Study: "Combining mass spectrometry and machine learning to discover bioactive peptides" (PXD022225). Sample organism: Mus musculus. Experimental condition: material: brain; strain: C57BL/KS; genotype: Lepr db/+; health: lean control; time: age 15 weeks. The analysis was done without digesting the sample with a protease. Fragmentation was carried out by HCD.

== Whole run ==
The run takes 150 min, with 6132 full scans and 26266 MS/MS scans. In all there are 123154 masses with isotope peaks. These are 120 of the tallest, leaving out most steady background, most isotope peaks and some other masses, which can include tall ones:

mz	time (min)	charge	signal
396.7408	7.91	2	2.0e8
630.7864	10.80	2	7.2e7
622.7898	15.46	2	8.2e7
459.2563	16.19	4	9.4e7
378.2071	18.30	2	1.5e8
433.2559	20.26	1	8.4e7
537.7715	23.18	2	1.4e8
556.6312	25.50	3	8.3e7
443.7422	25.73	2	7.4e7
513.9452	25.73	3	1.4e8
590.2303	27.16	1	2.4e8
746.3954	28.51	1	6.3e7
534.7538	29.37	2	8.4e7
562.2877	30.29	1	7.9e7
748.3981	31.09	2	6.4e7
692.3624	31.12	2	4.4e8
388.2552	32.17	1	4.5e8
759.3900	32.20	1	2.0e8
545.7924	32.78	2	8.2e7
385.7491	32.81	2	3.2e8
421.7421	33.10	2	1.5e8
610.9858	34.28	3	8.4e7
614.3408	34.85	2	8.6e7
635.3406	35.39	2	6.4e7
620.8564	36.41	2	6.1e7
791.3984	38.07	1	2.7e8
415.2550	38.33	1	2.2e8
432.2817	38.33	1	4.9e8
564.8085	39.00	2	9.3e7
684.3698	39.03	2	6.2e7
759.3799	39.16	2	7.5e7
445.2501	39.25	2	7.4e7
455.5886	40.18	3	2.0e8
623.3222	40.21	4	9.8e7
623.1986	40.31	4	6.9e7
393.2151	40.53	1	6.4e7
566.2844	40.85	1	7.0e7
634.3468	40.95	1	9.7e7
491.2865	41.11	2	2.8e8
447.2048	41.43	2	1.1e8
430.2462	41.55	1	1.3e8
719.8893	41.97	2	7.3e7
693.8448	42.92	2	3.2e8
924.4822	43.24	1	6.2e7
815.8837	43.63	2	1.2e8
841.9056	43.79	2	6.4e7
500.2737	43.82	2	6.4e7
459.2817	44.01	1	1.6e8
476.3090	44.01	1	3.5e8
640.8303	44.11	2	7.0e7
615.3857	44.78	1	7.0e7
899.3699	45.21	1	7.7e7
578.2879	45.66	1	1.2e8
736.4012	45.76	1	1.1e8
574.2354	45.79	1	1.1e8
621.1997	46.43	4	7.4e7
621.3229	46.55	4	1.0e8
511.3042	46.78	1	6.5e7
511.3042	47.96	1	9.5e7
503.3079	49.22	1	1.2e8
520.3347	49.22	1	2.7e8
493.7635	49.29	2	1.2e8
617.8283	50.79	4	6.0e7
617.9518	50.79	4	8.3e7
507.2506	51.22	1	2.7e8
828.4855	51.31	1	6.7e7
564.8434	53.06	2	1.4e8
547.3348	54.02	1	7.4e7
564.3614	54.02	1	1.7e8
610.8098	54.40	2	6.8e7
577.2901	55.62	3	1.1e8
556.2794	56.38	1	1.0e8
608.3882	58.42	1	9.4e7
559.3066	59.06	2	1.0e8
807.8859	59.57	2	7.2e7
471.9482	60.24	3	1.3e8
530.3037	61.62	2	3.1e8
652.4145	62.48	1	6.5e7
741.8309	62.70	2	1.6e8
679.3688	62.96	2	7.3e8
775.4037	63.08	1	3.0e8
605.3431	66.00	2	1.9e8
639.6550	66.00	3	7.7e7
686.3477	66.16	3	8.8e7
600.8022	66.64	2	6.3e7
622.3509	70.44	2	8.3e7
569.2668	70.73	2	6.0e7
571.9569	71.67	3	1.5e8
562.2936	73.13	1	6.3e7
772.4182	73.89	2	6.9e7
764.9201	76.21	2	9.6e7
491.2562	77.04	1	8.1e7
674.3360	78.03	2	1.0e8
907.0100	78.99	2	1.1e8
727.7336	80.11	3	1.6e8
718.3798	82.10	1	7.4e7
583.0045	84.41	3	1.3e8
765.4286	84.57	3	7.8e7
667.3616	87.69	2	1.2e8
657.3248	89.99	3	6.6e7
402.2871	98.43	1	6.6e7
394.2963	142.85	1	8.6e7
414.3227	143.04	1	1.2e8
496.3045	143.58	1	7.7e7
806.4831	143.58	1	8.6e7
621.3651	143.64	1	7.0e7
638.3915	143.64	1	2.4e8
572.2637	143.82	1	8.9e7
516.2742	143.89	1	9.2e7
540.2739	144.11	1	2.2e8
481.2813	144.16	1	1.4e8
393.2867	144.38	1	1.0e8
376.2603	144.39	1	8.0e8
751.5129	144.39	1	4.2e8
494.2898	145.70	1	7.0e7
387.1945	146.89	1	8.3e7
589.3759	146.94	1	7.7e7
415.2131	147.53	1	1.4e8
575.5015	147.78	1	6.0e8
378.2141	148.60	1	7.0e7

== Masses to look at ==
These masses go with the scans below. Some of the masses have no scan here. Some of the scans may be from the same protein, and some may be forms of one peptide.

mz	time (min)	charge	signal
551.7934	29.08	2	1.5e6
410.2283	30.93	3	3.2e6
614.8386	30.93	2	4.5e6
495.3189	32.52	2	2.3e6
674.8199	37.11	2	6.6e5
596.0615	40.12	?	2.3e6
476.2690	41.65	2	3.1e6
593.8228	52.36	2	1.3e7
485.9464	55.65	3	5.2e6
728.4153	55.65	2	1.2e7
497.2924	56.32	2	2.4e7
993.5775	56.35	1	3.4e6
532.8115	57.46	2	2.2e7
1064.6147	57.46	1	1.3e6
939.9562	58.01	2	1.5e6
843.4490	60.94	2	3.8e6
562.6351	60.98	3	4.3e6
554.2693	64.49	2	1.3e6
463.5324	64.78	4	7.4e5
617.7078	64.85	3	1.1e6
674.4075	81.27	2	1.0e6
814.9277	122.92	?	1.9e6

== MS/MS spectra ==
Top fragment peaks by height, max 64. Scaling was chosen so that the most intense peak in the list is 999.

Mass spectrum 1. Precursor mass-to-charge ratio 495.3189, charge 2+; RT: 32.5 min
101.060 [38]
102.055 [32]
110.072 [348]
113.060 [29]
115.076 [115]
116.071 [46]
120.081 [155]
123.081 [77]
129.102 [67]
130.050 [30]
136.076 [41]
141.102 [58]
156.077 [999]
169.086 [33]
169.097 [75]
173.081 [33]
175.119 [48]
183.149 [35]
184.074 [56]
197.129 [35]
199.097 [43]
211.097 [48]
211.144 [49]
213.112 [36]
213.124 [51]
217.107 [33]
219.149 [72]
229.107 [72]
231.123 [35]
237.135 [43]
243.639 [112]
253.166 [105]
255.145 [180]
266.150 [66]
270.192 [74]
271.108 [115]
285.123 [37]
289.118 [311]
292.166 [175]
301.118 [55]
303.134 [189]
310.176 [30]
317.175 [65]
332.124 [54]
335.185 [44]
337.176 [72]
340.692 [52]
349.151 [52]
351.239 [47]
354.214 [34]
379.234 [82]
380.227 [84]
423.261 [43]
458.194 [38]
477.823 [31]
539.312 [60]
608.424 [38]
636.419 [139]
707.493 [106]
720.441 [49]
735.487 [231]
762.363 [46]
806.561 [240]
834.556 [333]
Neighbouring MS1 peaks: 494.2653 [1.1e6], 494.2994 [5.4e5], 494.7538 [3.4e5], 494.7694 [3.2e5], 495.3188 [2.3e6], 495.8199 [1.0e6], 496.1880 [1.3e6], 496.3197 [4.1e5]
Possible peptides: {"LRPGLVVVH": 0.98}
Interpreted peaks:
H immonium	110.07
y1	156.08
y2-H2O	237.14
b2-NH3	253.17
y2	255.15
b2	270.19
y3	354.21
a6	608.42
b6	636.42
a7	707.49
y7	720.44
b7	735.49
a8	806.56
b8	834.56

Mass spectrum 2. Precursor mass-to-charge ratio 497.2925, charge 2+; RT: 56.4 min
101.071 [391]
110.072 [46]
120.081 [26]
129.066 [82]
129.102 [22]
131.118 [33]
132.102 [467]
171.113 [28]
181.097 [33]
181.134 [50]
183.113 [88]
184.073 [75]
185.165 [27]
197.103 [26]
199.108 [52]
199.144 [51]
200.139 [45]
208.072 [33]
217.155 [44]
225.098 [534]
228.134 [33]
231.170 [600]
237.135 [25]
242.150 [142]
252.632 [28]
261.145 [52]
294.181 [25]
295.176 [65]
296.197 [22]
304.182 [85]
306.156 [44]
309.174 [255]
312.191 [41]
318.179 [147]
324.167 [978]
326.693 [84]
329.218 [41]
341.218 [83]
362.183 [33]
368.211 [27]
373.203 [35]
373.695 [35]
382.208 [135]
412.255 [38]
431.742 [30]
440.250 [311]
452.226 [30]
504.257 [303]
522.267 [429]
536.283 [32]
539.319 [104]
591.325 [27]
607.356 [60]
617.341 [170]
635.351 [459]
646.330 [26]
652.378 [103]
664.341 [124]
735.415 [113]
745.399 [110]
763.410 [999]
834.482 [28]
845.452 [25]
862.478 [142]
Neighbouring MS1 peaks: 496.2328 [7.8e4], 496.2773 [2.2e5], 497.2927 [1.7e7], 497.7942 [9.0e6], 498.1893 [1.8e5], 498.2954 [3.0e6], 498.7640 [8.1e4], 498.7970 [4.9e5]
Possible peptides: {"SHVPTLQVL": 0.99}
Interpreted peaks:
Q immonium	101.07
H immonium	110.07
y1	132.10
PT-CO internal	171.11
PT-H2O internal	181.10
a2	197.10
PT internal	199.11
QV-CO internal	200.14
b2	225.10
QV internal	228.13
y2	231.17
HV internal	237.14
LQ internal	242.15
b5-H2O²⁺	252.63
PTL-H2O internal	294.18
b3-H2O	306.16
b6-H2O²⁺	309.17
PTL internal	312.19
b6²⁺	318.18
b3	324.17
y3-H2O	341.22
b7-H2O²⁺	373.20
b7-NH3²⁺	373.70
b7²⁺	382.21
b8²⁺	431.74
PTLQ internal	440.25
b5-H2O	504.26
b5	522.27
PTLQV internal	539.32
a6	607.36
b6-H2O	617.34
b6	635.35
a7	735.42
b7-H2O	745.40
b7	763.41
a8	834.48
b8-NH3	845.45
b8	862.48

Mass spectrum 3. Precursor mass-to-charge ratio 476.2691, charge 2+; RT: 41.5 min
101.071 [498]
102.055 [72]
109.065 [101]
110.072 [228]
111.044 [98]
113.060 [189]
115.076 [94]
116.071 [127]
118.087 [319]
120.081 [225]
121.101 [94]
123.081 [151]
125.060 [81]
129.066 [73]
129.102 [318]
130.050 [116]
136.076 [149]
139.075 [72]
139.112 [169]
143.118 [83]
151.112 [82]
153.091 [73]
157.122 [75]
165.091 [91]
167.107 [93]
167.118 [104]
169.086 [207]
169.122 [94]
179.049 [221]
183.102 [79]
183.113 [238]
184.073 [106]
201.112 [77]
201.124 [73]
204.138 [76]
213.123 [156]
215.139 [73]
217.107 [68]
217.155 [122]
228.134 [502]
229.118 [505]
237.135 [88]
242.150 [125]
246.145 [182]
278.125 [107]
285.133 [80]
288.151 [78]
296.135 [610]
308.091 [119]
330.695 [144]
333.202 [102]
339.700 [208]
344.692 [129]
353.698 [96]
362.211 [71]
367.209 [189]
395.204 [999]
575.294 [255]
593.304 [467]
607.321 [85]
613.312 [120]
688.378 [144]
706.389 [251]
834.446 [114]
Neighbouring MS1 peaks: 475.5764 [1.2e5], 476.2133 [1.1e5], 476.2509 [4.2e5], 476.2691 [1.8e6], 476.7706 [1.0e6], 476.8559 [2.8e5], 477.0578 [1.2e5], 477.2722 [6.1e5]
Possible peptides: {"ASHVPTLQV": 0.99}
Interpreted peaks:
Q immonium	101.07
H immonium	110.07
y1	118.09
TL internal	215.14
y2-H2O	228.13
y2-NH3	229.12
HV internal	237.14
LQ internal	242.15
y2	246.15
b3-H2O	278.13
b6-H2O²⁺	288.15
b3	296.14
b7-H2O²⁺	344.69
b7²⁺	353.70
a4	367.21
b4	395.20
b6-H2O	575.29
b6	593.30
b7-H2O	688.38
b7	706.39
b8	834.45

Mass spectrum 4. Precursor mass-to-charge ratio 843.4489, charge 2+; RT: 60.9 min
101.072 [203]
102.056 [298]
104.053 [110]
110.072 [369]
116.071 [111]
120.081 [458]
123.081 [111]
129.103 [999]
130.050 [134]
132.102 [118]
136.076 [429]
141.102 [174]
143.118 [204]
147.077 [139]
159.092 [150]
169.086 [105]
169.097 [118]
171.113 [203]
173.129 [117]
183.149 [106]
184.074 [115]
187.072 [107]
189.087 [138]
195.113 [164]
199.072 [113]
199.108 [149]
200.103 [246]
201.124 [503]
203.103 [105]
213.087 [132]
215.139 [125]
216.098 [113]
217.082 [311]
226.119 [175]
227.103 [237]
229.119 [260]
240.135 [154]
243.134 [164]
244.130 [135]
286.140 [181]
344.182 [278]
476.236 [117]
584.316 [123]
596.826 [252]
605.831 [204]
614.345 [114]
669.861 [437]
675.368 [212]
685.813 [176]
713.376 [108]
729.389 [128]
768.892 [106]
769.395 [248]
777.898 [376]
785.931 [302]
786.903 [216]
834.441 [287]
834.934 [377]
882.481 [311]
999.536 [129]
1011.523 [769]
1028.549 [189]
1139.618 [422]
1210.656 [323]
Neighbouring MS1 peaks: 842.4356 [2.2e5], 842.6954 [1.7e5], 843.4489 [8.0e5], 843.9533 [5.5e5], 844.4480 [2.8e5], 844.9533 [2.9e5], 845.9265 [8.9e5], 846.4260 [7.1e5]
Possible peptides: {"DLGAARANLEKAQSEL": 0.99}
Interpreted peaks:
Q immonium	101.07
E immonium	102.06
y1	132.10
LG-CO internal	143.12
LG internal	171.11
SE-CO internal	189.09
SE-H2O internal	199.07
AQ internal	200.10
a2	201.12
QS internal	216.10
SE internal	217.08
b2	229.12
y2-H2O	243.13
b3	286.14
y4	476.24
b6	584.32
b12-H2O²⁺	596.83
b12²⁺	605.83
b13²⁺	669.86
y6	675.37
b14²⁺	713.38
y14²⁺	729.39
b15-H2O²⁺	768.89
b8	769.40
b15²⁺	777.90
y15²⁺	785.93
p-H2O²⁺	834.44
p-NH3²⁺	834.93
b9	882.48
b10	1011.52
b11	1139.62
b12	1210.66

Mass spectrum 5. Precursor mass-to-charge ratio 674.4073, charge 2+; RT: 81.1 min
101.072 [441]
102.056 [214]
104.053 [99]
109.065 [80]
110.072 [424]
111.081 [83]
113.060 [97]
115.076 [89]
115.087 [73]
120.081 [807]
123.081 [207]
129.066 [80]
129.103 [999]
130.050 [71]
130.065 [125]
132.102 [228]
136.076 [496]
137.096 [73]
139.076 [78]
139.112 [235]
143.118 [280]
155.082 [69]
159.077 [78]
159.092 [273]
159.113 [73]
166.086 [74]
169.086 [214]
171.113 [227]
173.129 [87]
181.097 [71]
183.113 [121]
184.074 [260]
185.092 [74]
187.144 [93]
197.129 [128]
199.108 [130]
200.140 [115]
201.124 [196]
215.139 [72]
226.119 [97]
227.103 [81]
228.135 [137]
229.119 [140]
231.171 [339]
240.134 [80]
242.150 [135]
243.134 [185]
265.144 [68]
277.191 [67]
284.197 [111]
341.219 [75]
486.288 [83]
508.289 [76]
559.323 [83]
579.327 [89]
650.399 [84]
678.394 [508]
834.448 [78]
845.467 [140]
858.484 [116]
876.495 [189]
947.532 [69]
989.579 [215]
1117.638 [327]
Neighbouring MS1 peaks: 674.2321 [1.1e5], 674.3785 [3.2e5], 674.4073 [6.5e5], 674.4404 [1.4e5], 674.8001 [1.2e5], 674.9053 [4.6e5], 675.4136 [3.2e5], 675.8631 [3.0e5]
Relative to scan 2, the neutral mass is about 354.23 Da heavier. The peaks in common include that scan's y1 and y2. Moved by the same mass: that scan's b2 to 579.33 (b6 here), b3 to 678.39 (b7 here), b5 to 876.50 (b9 here), b6 to 989.58 (b10 here), b7 to 1117.64 (b11 here).
Possible peptides: {"GILASHVPTLQVL": 0.99}
Interpreted peaks:
Q immonium	101.07
H immonium	110.07
y1	132.10
a2	143.12
b2	171.11
y2	231.17
b3	284.20
y3-H2O	341.22
b10-H2O²⁺	486.29
b11²⁺	559.32
b6	579.33
a7	650.40
b7	678.39
b9-H2O	858.48
b9	876.50
b10	989.58
b11	1117.64

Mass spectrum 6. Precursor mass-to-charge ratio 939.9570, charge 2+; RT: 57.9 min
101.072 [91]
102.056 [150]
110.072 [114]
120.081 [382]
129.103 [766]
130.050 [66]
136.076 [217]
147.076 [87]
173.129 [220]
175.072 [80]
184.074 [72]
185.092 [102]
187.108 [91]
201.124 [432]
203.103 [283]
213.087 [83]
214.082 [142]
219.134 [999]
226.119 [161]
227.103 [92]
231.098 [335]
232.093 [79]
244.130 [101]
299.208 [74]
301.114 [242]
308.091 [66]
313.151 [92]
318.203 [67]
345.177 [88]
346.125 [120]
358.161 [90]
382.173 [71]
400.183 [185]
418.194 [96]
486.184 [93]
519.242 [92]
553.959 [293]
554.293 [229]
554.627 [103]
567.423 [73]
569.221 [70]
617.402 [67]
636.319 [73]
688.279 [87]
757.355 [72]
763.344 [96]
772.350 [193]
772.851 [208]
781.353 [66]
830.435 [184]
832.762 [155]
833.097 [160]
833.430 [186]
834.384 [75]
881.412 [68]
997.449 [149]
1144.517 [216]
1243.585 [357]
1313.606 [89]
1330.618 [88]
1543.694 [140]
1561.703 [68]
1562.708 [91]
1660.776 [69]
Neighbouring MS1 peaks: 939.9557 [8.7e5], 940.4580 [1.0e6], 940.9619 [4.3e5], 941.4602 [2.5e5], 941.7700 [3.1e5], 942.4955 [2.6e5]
Possible peptides: {"TEDGTTTKYFVSSGSVTV": 0.99}
Interpreted peaks:
E immonium	102.06
F immonium	120.08
Y immonium	136.08
SS-CO internal	147.08
SS internal	175.07
VS internal	187.11
y2-H2O	201.12
a2	203.10
b2-H2O	213.09
SSG-H2O internal	214.08
y2	219.13
GSV-H2O internal	226.12
b2	231.10
SSG internal	232.09
GSV internal	244.13
y3	318.20
GSVT internal	345.18
b3	346.13
b5-H2O	486.18
y7	636.32
b7-H2O	688.28
b15-H2O²⁺	772.35
b15-H2O²⁺ M+1	772.85
b15²⁺	781.35
b8	834.38
b17²⁺	881.41
b9	997.45
b10	1144.52
b11	1243.59
b12	1330.62
b15-H2O	1543.69
b15	1561.70
b15 M+1	1562.71
b16	1660.78

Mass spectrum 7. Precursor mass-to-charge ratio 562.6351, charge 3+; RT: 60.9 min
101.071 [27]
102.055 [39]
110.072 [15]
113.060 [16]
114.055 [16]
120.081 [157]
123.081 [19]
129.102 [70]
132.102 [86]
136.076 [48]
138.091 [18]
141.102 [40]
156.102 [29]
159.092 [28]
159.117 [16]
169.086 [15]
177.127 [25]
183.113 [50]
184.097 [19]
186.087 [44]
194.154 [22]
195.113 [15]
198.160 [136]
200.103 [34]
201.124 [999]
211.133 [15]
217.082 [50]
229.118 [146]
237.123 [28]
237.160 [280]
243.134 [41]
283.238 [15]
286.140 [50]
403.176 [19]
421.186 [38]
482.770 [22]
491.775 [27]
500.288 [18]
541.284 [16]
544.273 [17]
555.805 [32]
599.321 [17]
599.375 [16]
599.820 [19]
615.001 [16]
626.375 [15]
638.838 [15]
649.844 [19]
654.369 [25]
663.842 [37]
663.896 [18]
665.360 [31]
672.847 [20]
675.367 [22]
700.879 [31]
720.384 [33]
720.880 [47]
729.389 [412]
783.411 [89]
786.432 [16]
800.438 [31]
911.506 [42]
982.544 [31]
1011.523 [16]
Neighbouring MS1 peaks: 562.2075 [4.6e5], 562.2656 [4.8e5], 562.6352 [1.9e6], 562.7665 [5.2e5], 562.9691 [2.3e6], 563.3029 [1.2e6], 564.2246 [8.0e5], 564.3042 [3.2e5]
The same neutral mass as scan 4, in a different charge state and at about the same time. The peaks in common include that scan's b2, b3, b10, y1, y6 and y14²⁺.
Possible peptides: {"DLGAARANLEKAQSEL": 0.90}
Interpreted peaks:
Q immonium	101.07
E immonium	102.06
y1	132.10
AN internal	186.09
AQ internal	200.10
a2	201.12
SE internal	217.08
b2	229.12
y2-H2O	243.13
b3	286.14
y12²⁺	665.36
y6	675.37
y13²⁺	700.88
y14-H2O²⁺	720.38
y14-NH3²⁺	720.88
y14²⁺	729.39
b10	1011.52

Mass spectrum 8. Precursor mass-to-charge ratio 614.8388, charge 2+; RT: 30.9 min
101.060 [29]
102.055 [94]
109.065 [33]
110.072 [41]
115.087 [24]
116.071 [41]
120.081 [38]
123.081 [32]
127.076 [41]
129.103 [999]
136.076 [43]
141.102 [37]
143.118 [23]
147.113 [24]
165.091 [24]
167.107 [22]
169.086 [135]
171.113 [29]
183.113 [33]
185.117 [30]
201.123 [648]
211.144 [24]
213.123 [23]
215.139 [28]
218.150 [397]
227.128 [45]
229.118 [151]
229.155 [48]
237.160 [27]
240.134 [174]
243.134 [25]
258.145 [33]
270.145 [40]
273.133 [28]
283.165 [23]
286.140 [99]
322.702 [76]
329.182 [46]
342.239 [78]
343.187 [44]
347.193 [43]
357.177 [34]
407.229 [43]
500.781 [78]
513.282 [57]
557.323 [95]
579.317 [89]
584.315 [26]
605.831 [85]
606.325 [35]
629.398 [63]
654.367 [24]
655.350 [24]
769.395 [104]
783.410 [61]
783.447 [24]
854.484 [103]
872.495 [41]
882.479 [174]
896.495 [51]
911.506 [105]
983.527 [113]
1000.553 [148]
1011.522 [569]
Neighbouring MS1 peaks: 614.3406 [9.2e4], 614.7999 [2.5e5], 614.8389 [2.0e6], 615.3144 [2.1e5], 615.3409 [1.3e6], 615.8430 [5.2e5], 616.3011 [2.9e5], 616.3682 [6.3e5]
Compared with scan 4, the neutral mass is about 457.22 Da lighter. The peaks in common include that scan's b2, b3, b6, b8, b9 and b10. Shifted by that mass, divided by the ion's charge: that scan's y6 to 218.15 (y2 here), y14²⁺ to 500.78 (y10²⁺ here), y15²⁺ to 557.32 (y11²⁺ here).
Possible peptides: {"DLGAARANLEKA": 0.99}
Interpreted peaks:
E immonium	102.06
LG-CO internal	143.12
LG internal	171.11
a2	201.12
LE-CO internal	215.14
y2	218.15
b2	229.12
LE internal	243.13
a3	258.15
b3	286.14
y3-H2O	329.18
y3	347.19
b4	357.18
y10²⁺	500.78
y11²⁺	557.32
b6	584.32
p-H2O²⁺	605.83
p-NH3²⁺	606.33
b7	655.35
b8	769.40
y7-H2O	783.45
y8-H2O	854.48
y8	872.50
b9	882.48
y10-NH3	983.53
y10	1000.55
b10	1011.52

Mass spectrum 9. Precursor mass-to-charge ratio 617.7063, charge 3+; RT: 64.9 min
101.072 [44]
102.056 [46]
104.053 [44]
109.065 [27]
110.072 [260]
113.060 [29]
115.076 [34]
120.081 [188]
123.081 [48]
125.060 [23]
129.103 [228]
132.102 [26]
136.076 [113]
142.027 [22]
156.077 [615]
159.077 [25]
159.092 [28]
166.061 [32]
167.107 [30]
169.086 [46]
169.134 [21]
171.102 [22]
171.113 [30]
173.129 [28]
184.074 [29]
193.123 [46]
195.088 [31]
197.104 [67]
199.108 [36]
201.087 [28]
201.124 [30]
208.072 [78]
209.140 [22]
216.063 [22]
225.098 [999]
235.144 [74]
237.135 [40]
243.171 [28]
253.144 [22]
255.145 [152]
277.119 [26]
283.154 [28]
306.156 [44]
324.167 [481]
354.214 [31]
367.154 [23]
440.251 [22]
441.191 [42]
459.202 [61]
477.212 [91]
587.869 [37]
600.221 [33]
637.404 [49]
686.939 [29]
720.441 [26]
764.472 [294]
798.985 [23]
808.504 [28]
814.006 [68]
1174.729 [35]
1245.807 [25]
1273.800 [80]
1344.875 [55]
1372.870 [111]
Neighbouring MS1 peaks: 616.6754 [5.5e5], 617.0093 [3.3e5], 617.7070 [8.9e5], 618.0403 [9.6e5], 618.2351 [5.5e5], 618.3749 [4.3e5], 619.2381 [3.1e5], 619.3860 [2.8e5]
Compared with scan 1, the neutral mass is about 861.47 Da heavier. Shared peaks include scan 1's y1, y2, y3 and y7.
Possible peptides: {"SHVPTLQVLRPGLVVVH": 0.90}
Interpreted peaks:
Q immonium	101.07
H immonium	110.07
y1	156.08
GL internal	171.11
a2	197.10
PT internal	199.11
b2	225.10
y2-H2O	237.14
y2	255.15
b3-H2O	306.16
b3	324.17
y3	354.21
PTLQ internal	440.25
y7	720.44
y14²⁺	764.47
b15²⁺	798.99
y15²⁺	814.01

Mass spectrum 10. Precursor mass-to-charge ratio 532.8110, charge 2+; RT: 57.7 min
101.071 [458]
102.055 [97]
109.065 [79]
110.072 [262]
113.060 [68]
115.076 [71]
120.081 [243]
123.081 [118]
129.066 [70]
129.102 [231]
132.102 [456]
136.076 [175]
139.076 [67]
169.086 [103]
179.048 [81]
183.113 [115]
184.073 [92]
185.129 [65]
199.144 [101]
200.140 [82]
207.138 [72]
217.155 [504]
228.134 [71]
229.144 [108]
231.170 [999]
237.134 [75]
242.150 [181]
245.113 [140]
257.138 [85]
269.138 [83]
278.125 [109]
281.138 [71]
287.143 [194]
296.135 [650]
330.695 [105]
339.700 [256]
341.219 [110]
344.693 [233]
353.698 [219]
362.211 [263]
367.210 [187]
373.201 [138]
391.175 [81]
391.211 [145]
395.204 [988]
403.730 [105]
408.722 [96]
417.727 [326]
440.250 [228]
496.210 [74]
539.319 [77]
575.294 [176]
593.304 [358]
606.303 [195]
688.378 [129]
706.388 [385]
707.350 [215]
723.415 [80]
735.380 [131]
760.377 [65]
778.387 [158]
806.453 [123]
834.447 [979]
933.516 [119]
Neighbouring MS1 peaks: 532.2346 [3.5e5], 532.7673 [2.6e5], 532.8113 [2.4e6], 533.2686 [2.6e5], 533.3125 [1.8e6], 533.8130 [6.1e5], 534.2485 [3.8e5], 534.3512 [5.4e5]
Compared with scan 2, this peptide measures about 71.04 Da heavier. Shared peaks include that scan's y1 and y2. Shifted by that mass, divided by the ion's charge: that scan's b2 to 296.14 (b3 here), b3 to 395.20 (b4 here), b5 to 593.30 (b6 here), b6 to 706.39 (b7 here), b6²⁺ to 353.70 (b7²⁺ here).
Possible peptides: {"ASHVPTLQVL": 0.99}
Interpreted peaks:
Q immonium	101.07
H immonium	110.07
y1	132.10
QV-CO internal	200.14
QV internal	228.13
y2	231.17
HV internal	237.13
LQ internal	242.15
b3-H2O	278.13
b3	296.14
y3-H2O	341.22
b7-H2O²⁺	344.69
b7²⁺	353.70
a4	367.21
b4	395.20
b8-H2O²⁺	408.72
b8²⁺	417.73
PTLQ internal	440.25
PTLQV internal	539.32
b6-H2O	575.29
b6	593.30
b7-H2O	688.38
b7	706.39
a8	806.45
b8	834.45
b9	933.52

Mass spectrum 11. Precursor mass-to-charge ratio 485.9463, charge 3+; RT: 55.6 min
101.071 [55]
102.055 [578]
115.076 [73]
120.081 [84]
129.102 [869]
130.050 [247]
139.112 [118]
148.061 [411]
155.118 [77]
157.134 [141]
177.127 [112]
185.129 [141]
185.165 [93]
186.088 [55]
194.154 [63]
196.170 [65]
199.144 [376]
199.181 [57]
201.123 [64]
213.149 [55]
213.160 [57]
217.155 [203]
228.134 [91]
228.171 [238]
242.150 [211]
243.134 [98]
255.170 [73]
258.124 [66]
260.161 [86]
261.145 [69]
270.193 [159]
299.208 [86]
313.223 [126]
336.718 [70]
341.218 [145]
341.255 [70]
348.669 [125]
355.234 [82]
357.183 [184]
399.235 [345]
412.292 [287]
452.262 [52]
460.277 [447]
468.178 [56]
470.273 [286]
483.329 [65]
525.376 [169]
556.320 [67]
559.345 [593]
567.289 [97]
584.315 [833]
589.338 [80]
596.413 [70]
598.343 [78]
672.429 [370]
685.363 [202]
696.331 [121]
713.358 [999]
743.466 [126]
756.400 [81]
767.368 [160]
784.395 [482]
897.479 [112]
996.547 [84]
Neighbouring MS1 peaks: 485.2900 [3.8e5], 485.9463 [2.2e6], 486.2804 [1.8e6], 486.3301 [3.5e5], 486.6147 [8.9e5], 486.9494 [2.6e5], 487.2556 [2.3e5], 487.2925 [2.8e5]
Possible peptides: {"RIEANEALVKALE": 0.99}
Interpreted peaks:
E immonium	102.06
y1-H2O	130.05
y1	148.06
AL-CO internal	157.13
AL internal	185.13
LV-CO internal	185.17
AN internal	186.09
LV internal	213.16
VK internal	228.17
y2-H2O	243.13
y2	261.15
b2	270.19
VKA internal	299.21
KAL internal	313.22
y6²⁺	336.72
LVK internal	341.26
b6-NH3²⁺	348.67
b6²⁺	357.18
b3	399.24
ALVK internal	412.29
b4-H2O	452.26
y4	460.28
b4	470.27
a5	556.32
y5	559.35
b5-NH3	567.29
b5	584.32
b11-H2O²⁺	589.34
b11²⁺	598.34
y6	672.43
a6	685.36
b6-NH3	696.33
b6	713.36
y7	743.47
a7	756.40
b7-NH3	767.37
b7	784.40
b8	897.48
b9	996.55

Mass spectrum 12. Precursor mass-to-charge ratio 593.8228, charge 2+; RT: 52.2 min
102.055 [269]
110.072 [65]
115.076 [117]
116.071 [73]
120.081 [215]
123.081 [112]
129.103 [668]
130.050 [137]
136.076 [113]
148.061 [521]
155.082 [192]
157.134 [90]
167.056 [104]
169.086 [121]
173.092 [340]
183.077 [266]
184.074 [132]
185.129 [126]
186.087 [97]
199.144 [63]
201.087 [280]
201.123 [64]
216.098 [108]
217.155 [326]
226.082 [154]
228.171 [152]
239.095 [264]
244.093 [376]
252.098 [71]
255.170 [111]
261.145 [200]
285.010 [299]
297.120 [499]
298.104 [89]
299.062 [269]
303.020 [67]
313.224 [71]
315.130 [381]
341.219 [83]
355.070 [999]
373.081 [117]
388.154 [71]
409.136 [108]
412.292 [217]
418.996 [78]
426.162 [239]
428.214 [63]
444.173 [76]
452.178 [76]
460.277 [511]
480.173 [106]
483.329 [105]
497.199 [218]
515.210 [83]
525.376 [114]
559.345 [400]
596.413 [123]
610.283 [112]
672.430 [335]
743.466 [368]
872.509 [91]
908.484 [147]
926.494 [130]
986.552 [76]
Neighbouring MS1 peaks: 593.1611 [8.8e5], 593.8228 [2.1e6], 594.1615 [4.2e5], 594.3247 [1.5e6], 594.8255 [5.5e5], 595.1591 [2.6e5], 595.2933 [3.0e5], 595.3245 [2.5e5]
Relative to scan 11, the neutral mass is about 269.19 Da lighter. The peaks in common include scan 11's y1, y2, y4, y5, y6 and y7. Shifted by that mass: that scan's b4 to 201.09 (b2 here), b5 to 315.13 (b3 here), b6 to 444.17 (b4 here), b7 to 515.21 (b5 here).
Possible peptides: {"EANEALVKALE": 0.99}
Interpreted peaks:
a1	102.06
y1-H2O	130.05
y1	148.06
AL-CO internal	157.13
a2	173.09
b2-H2O	183.08
AL internal	185.13
AN internal	186.09
b2	201.09
NE-CO internal	216.10
NE-H2O internal	226.08
VK internal	228.17
NE internal	244.09
y2	261.15
b3-H2O	297.12
b3-NH3	298.10
KAL internal	313.22
b3	315.13
ALVK internal	412.29
b4-H2O	426.16
NEAL internal	428.21
b4	444.17
y4	460.28
b5-H2O	497.20
b5	515.21
y5	559.35
b6-H2O	610.28
y6	672.43
y7	743.47
y8	872.51
b9-H2O	908.48
b9	926.49
y9	986.55

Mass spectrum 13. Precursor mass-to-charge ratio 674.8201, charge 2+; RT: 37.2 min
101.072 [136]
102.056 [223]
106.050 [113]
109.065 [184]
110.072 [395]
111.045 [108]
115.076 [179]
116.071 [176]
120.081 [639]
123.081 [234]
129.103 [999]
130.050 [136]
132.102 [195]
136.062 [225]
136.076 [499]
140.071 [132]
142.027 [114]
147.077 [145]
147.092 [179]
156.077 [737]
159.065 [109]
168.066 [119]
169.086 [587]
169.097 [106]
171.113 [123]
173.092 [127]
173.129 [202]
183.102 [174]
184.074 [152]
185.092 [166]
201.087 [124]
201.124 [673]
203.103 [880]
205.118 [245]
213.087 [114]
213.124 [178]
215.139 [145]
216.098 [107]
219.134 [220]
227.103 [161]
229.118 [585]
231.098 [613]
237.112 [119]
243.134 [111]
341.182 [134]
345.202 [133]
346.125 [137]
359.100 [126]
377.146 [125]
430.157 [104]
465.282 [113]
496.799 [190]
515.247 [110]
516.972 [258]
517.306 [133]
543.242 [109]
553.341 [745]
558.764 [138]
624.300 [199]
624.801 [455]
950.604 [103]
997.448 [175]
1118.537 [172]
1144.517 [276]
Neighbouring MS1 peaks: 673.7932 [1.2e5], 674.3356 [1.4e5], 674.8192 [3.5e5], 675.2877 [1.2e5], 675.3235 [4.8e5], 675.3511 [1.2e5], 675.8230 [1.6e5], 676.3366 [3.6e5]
Against scan 6, this peptide measures about 530.27 Da lighter. Recurring here: that scan's b2, b3, b9 and b10. Moved by the same mass: that scan's y7 to 106.05 (y1 here).
Possible peptides: {"TEDGTTTKYFVS": 0.98}
Interpreted peaks:
E immonium	102.06
y1	106.05
F immonium	120.08
Y immonium	136.08
a2	203.10
y2	205.12
b2-H2O	213.09
b2	231.10
b3	346.13
y4	515.25
b9	997.45
y10	1118.54
b10	1144.52

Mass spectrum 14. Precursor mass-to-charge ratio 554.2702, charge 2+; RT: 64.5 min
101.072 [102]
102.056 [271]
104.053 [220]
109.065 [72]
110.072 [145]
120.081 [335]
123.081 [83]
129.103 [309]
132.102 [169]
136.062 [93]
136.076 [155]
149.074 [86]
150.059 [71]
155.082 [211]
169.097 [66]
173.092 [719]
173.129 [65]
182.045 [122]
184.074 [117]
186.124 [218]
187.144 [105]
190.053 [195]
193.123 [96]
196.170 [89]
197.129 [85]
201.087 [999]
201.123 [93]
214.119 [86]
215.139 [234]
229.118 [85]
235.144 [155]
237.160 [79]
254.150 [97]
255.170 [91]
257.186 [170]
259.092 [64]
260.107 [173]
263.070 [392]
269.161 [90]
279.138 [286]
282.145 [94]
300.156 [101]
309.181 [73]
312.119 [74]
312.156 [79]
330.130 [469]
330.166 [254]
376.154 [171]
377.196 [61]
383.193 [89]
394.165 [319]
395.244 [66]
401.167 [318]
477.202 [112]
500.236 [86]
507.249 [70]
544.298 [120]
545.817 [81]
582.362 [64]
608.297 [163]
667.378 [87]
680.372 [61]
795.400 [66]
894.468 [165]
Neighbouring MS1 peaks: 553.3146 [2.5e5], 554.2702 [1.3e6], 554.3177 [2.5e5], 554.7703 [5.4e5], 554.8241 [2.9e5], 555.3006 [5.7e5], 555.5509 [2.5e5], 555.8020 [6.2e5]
Possible peptides: {"AEEAVTLDM[+15.9949]L": 0.99}
Interpreted peaks:
E immonium	102.06
M immonium	104.05
y1	132.10
a2	173.09
b2	201.09
y2-CH4SO	215.14
y2	279.14
EAV-H2O internal	282.15
EAV internal	300.16
b3-H2O	312.12
b3	330.13
y3-CH4SO	330.17
y3-H2O	376.15
y3	394.17
b4	401.17
TLDM[+15.9949] internal	477.20
b5	500.24
y4	507.25
y5-CH4SO	544.30
y5	608.30

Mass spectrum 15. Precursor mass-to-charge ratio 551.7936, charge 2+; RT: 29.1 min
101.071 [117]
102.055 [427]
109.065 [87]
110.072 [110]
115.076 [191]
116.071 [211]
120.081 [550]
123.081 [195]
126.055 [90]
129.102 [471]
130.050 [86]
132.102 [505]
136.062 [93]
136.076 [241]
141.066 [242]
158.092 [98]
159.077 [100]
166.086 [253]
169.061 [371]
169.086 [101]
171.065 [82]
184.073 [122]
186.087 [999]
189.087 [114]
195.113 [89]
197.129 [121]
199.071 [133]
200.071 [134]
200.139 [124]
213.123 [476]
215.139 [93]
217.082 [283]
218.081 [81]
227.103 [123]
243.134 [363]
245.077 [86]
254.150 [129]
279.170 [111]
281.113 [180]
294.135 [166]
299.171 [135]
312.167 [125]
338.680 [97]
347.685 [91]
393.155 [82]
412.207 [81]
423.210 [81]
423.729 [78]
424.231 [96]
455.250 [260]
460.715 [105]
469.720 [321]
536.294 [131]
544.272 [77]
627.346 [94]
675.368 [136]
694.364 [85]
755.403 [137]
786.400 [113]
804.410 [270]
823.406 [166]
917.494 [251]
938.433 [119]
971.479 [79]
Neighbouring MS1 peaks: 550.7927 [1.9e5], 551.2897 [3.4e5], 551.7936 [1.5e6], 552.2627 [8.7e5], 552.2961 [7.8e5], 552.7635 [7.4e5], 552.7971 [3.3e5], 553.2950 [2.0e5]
Compared with scan 4, this peptide measures about 583.31 Da lighter. Shared peaks include scan 4's y1 and y6. Shifted by that mass: scan 4's b8 to 186.09 (b2 here), b9 to 299.17 (b3 here), b12 to 627.35 (b6 here).
Possible peptides: {"ANLEKAQSEL": 0.99}
Interpreted peaks:
Q immonium	101.07
E immonium	102.06
y1	132.10
a2	158.09
b2-NH3	169.06
b2	186.09
y2-H2O	243.13
b3	299.17
b6	627.35
y6	675.37
b7	755.40
y7-H2O	786.40
y7	804.41
y8	917.49
b9	971.48

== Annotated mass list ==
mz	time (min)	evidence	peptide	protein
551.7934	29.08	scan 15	ANLEKAQSEL	Atp5f1d
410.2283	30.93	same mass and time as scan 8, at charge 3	DLGAARANLEKA	Atp5f1d
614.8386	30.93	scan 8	DLGAARANLEKA	Atp5f1d
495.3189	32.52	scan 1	LRPGLVVVH	Atp5f1d
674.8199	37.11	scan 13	TEDGTTTKYFVS	Atp5f1d
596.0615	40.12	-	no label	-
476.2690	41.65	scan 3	ASHVPTLQV	Atp5f1d
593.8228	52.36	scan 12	EANEALVKALE	Atp5f1d
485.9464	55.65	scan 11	RIEANEALVKALE	Atp5f1d
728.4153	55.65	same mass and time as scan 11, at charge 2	RIEANEALVKALE	Atp5f1d
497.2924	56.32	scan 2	SHVPTLQVL	Atp5f1d
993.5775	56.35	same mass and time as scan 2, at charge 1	SHVPTLQVL	Atp5f1d
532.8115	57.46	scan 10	ASHVPTLQVL	Atp5f1d
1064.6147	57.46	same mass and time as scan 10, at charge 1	ASHVPTLQVL	Atp5f1d
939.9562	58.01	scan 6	TEDGTTTKYFVSSGSVTV	Atp5f1d
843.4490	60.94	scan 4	DLGAARANLEKAQSEL	Atp5f1d
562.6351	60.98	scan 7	DLGAARANLEKAQSEL	Atp5f1d
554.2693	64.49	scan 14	AEEAVTLDM[+15.9949]L	Atp5f1d
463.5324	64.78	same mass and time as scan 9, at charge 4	SHVPTLQVLRPGLVVVH	Atp5f1d
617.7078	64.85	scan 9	SHVPTLQVLRPGLVVVH	Atp5f1d
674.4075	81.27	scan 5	GILASHVPTLQVL	Atp5f1d
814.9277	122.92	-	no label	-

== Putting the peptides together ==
- Scans 1, 2, 3, 4, 5, 6, 7, 8, 9, 10, 11, 12, 13, 14 and 15: 14 peptides of ATP synthase F(1) complex subunit delta, mitochondrial (Atp5f1d, Q9D3D9). These scans cover residues 68-106, 116-141 and 156-168 of its 168 residues.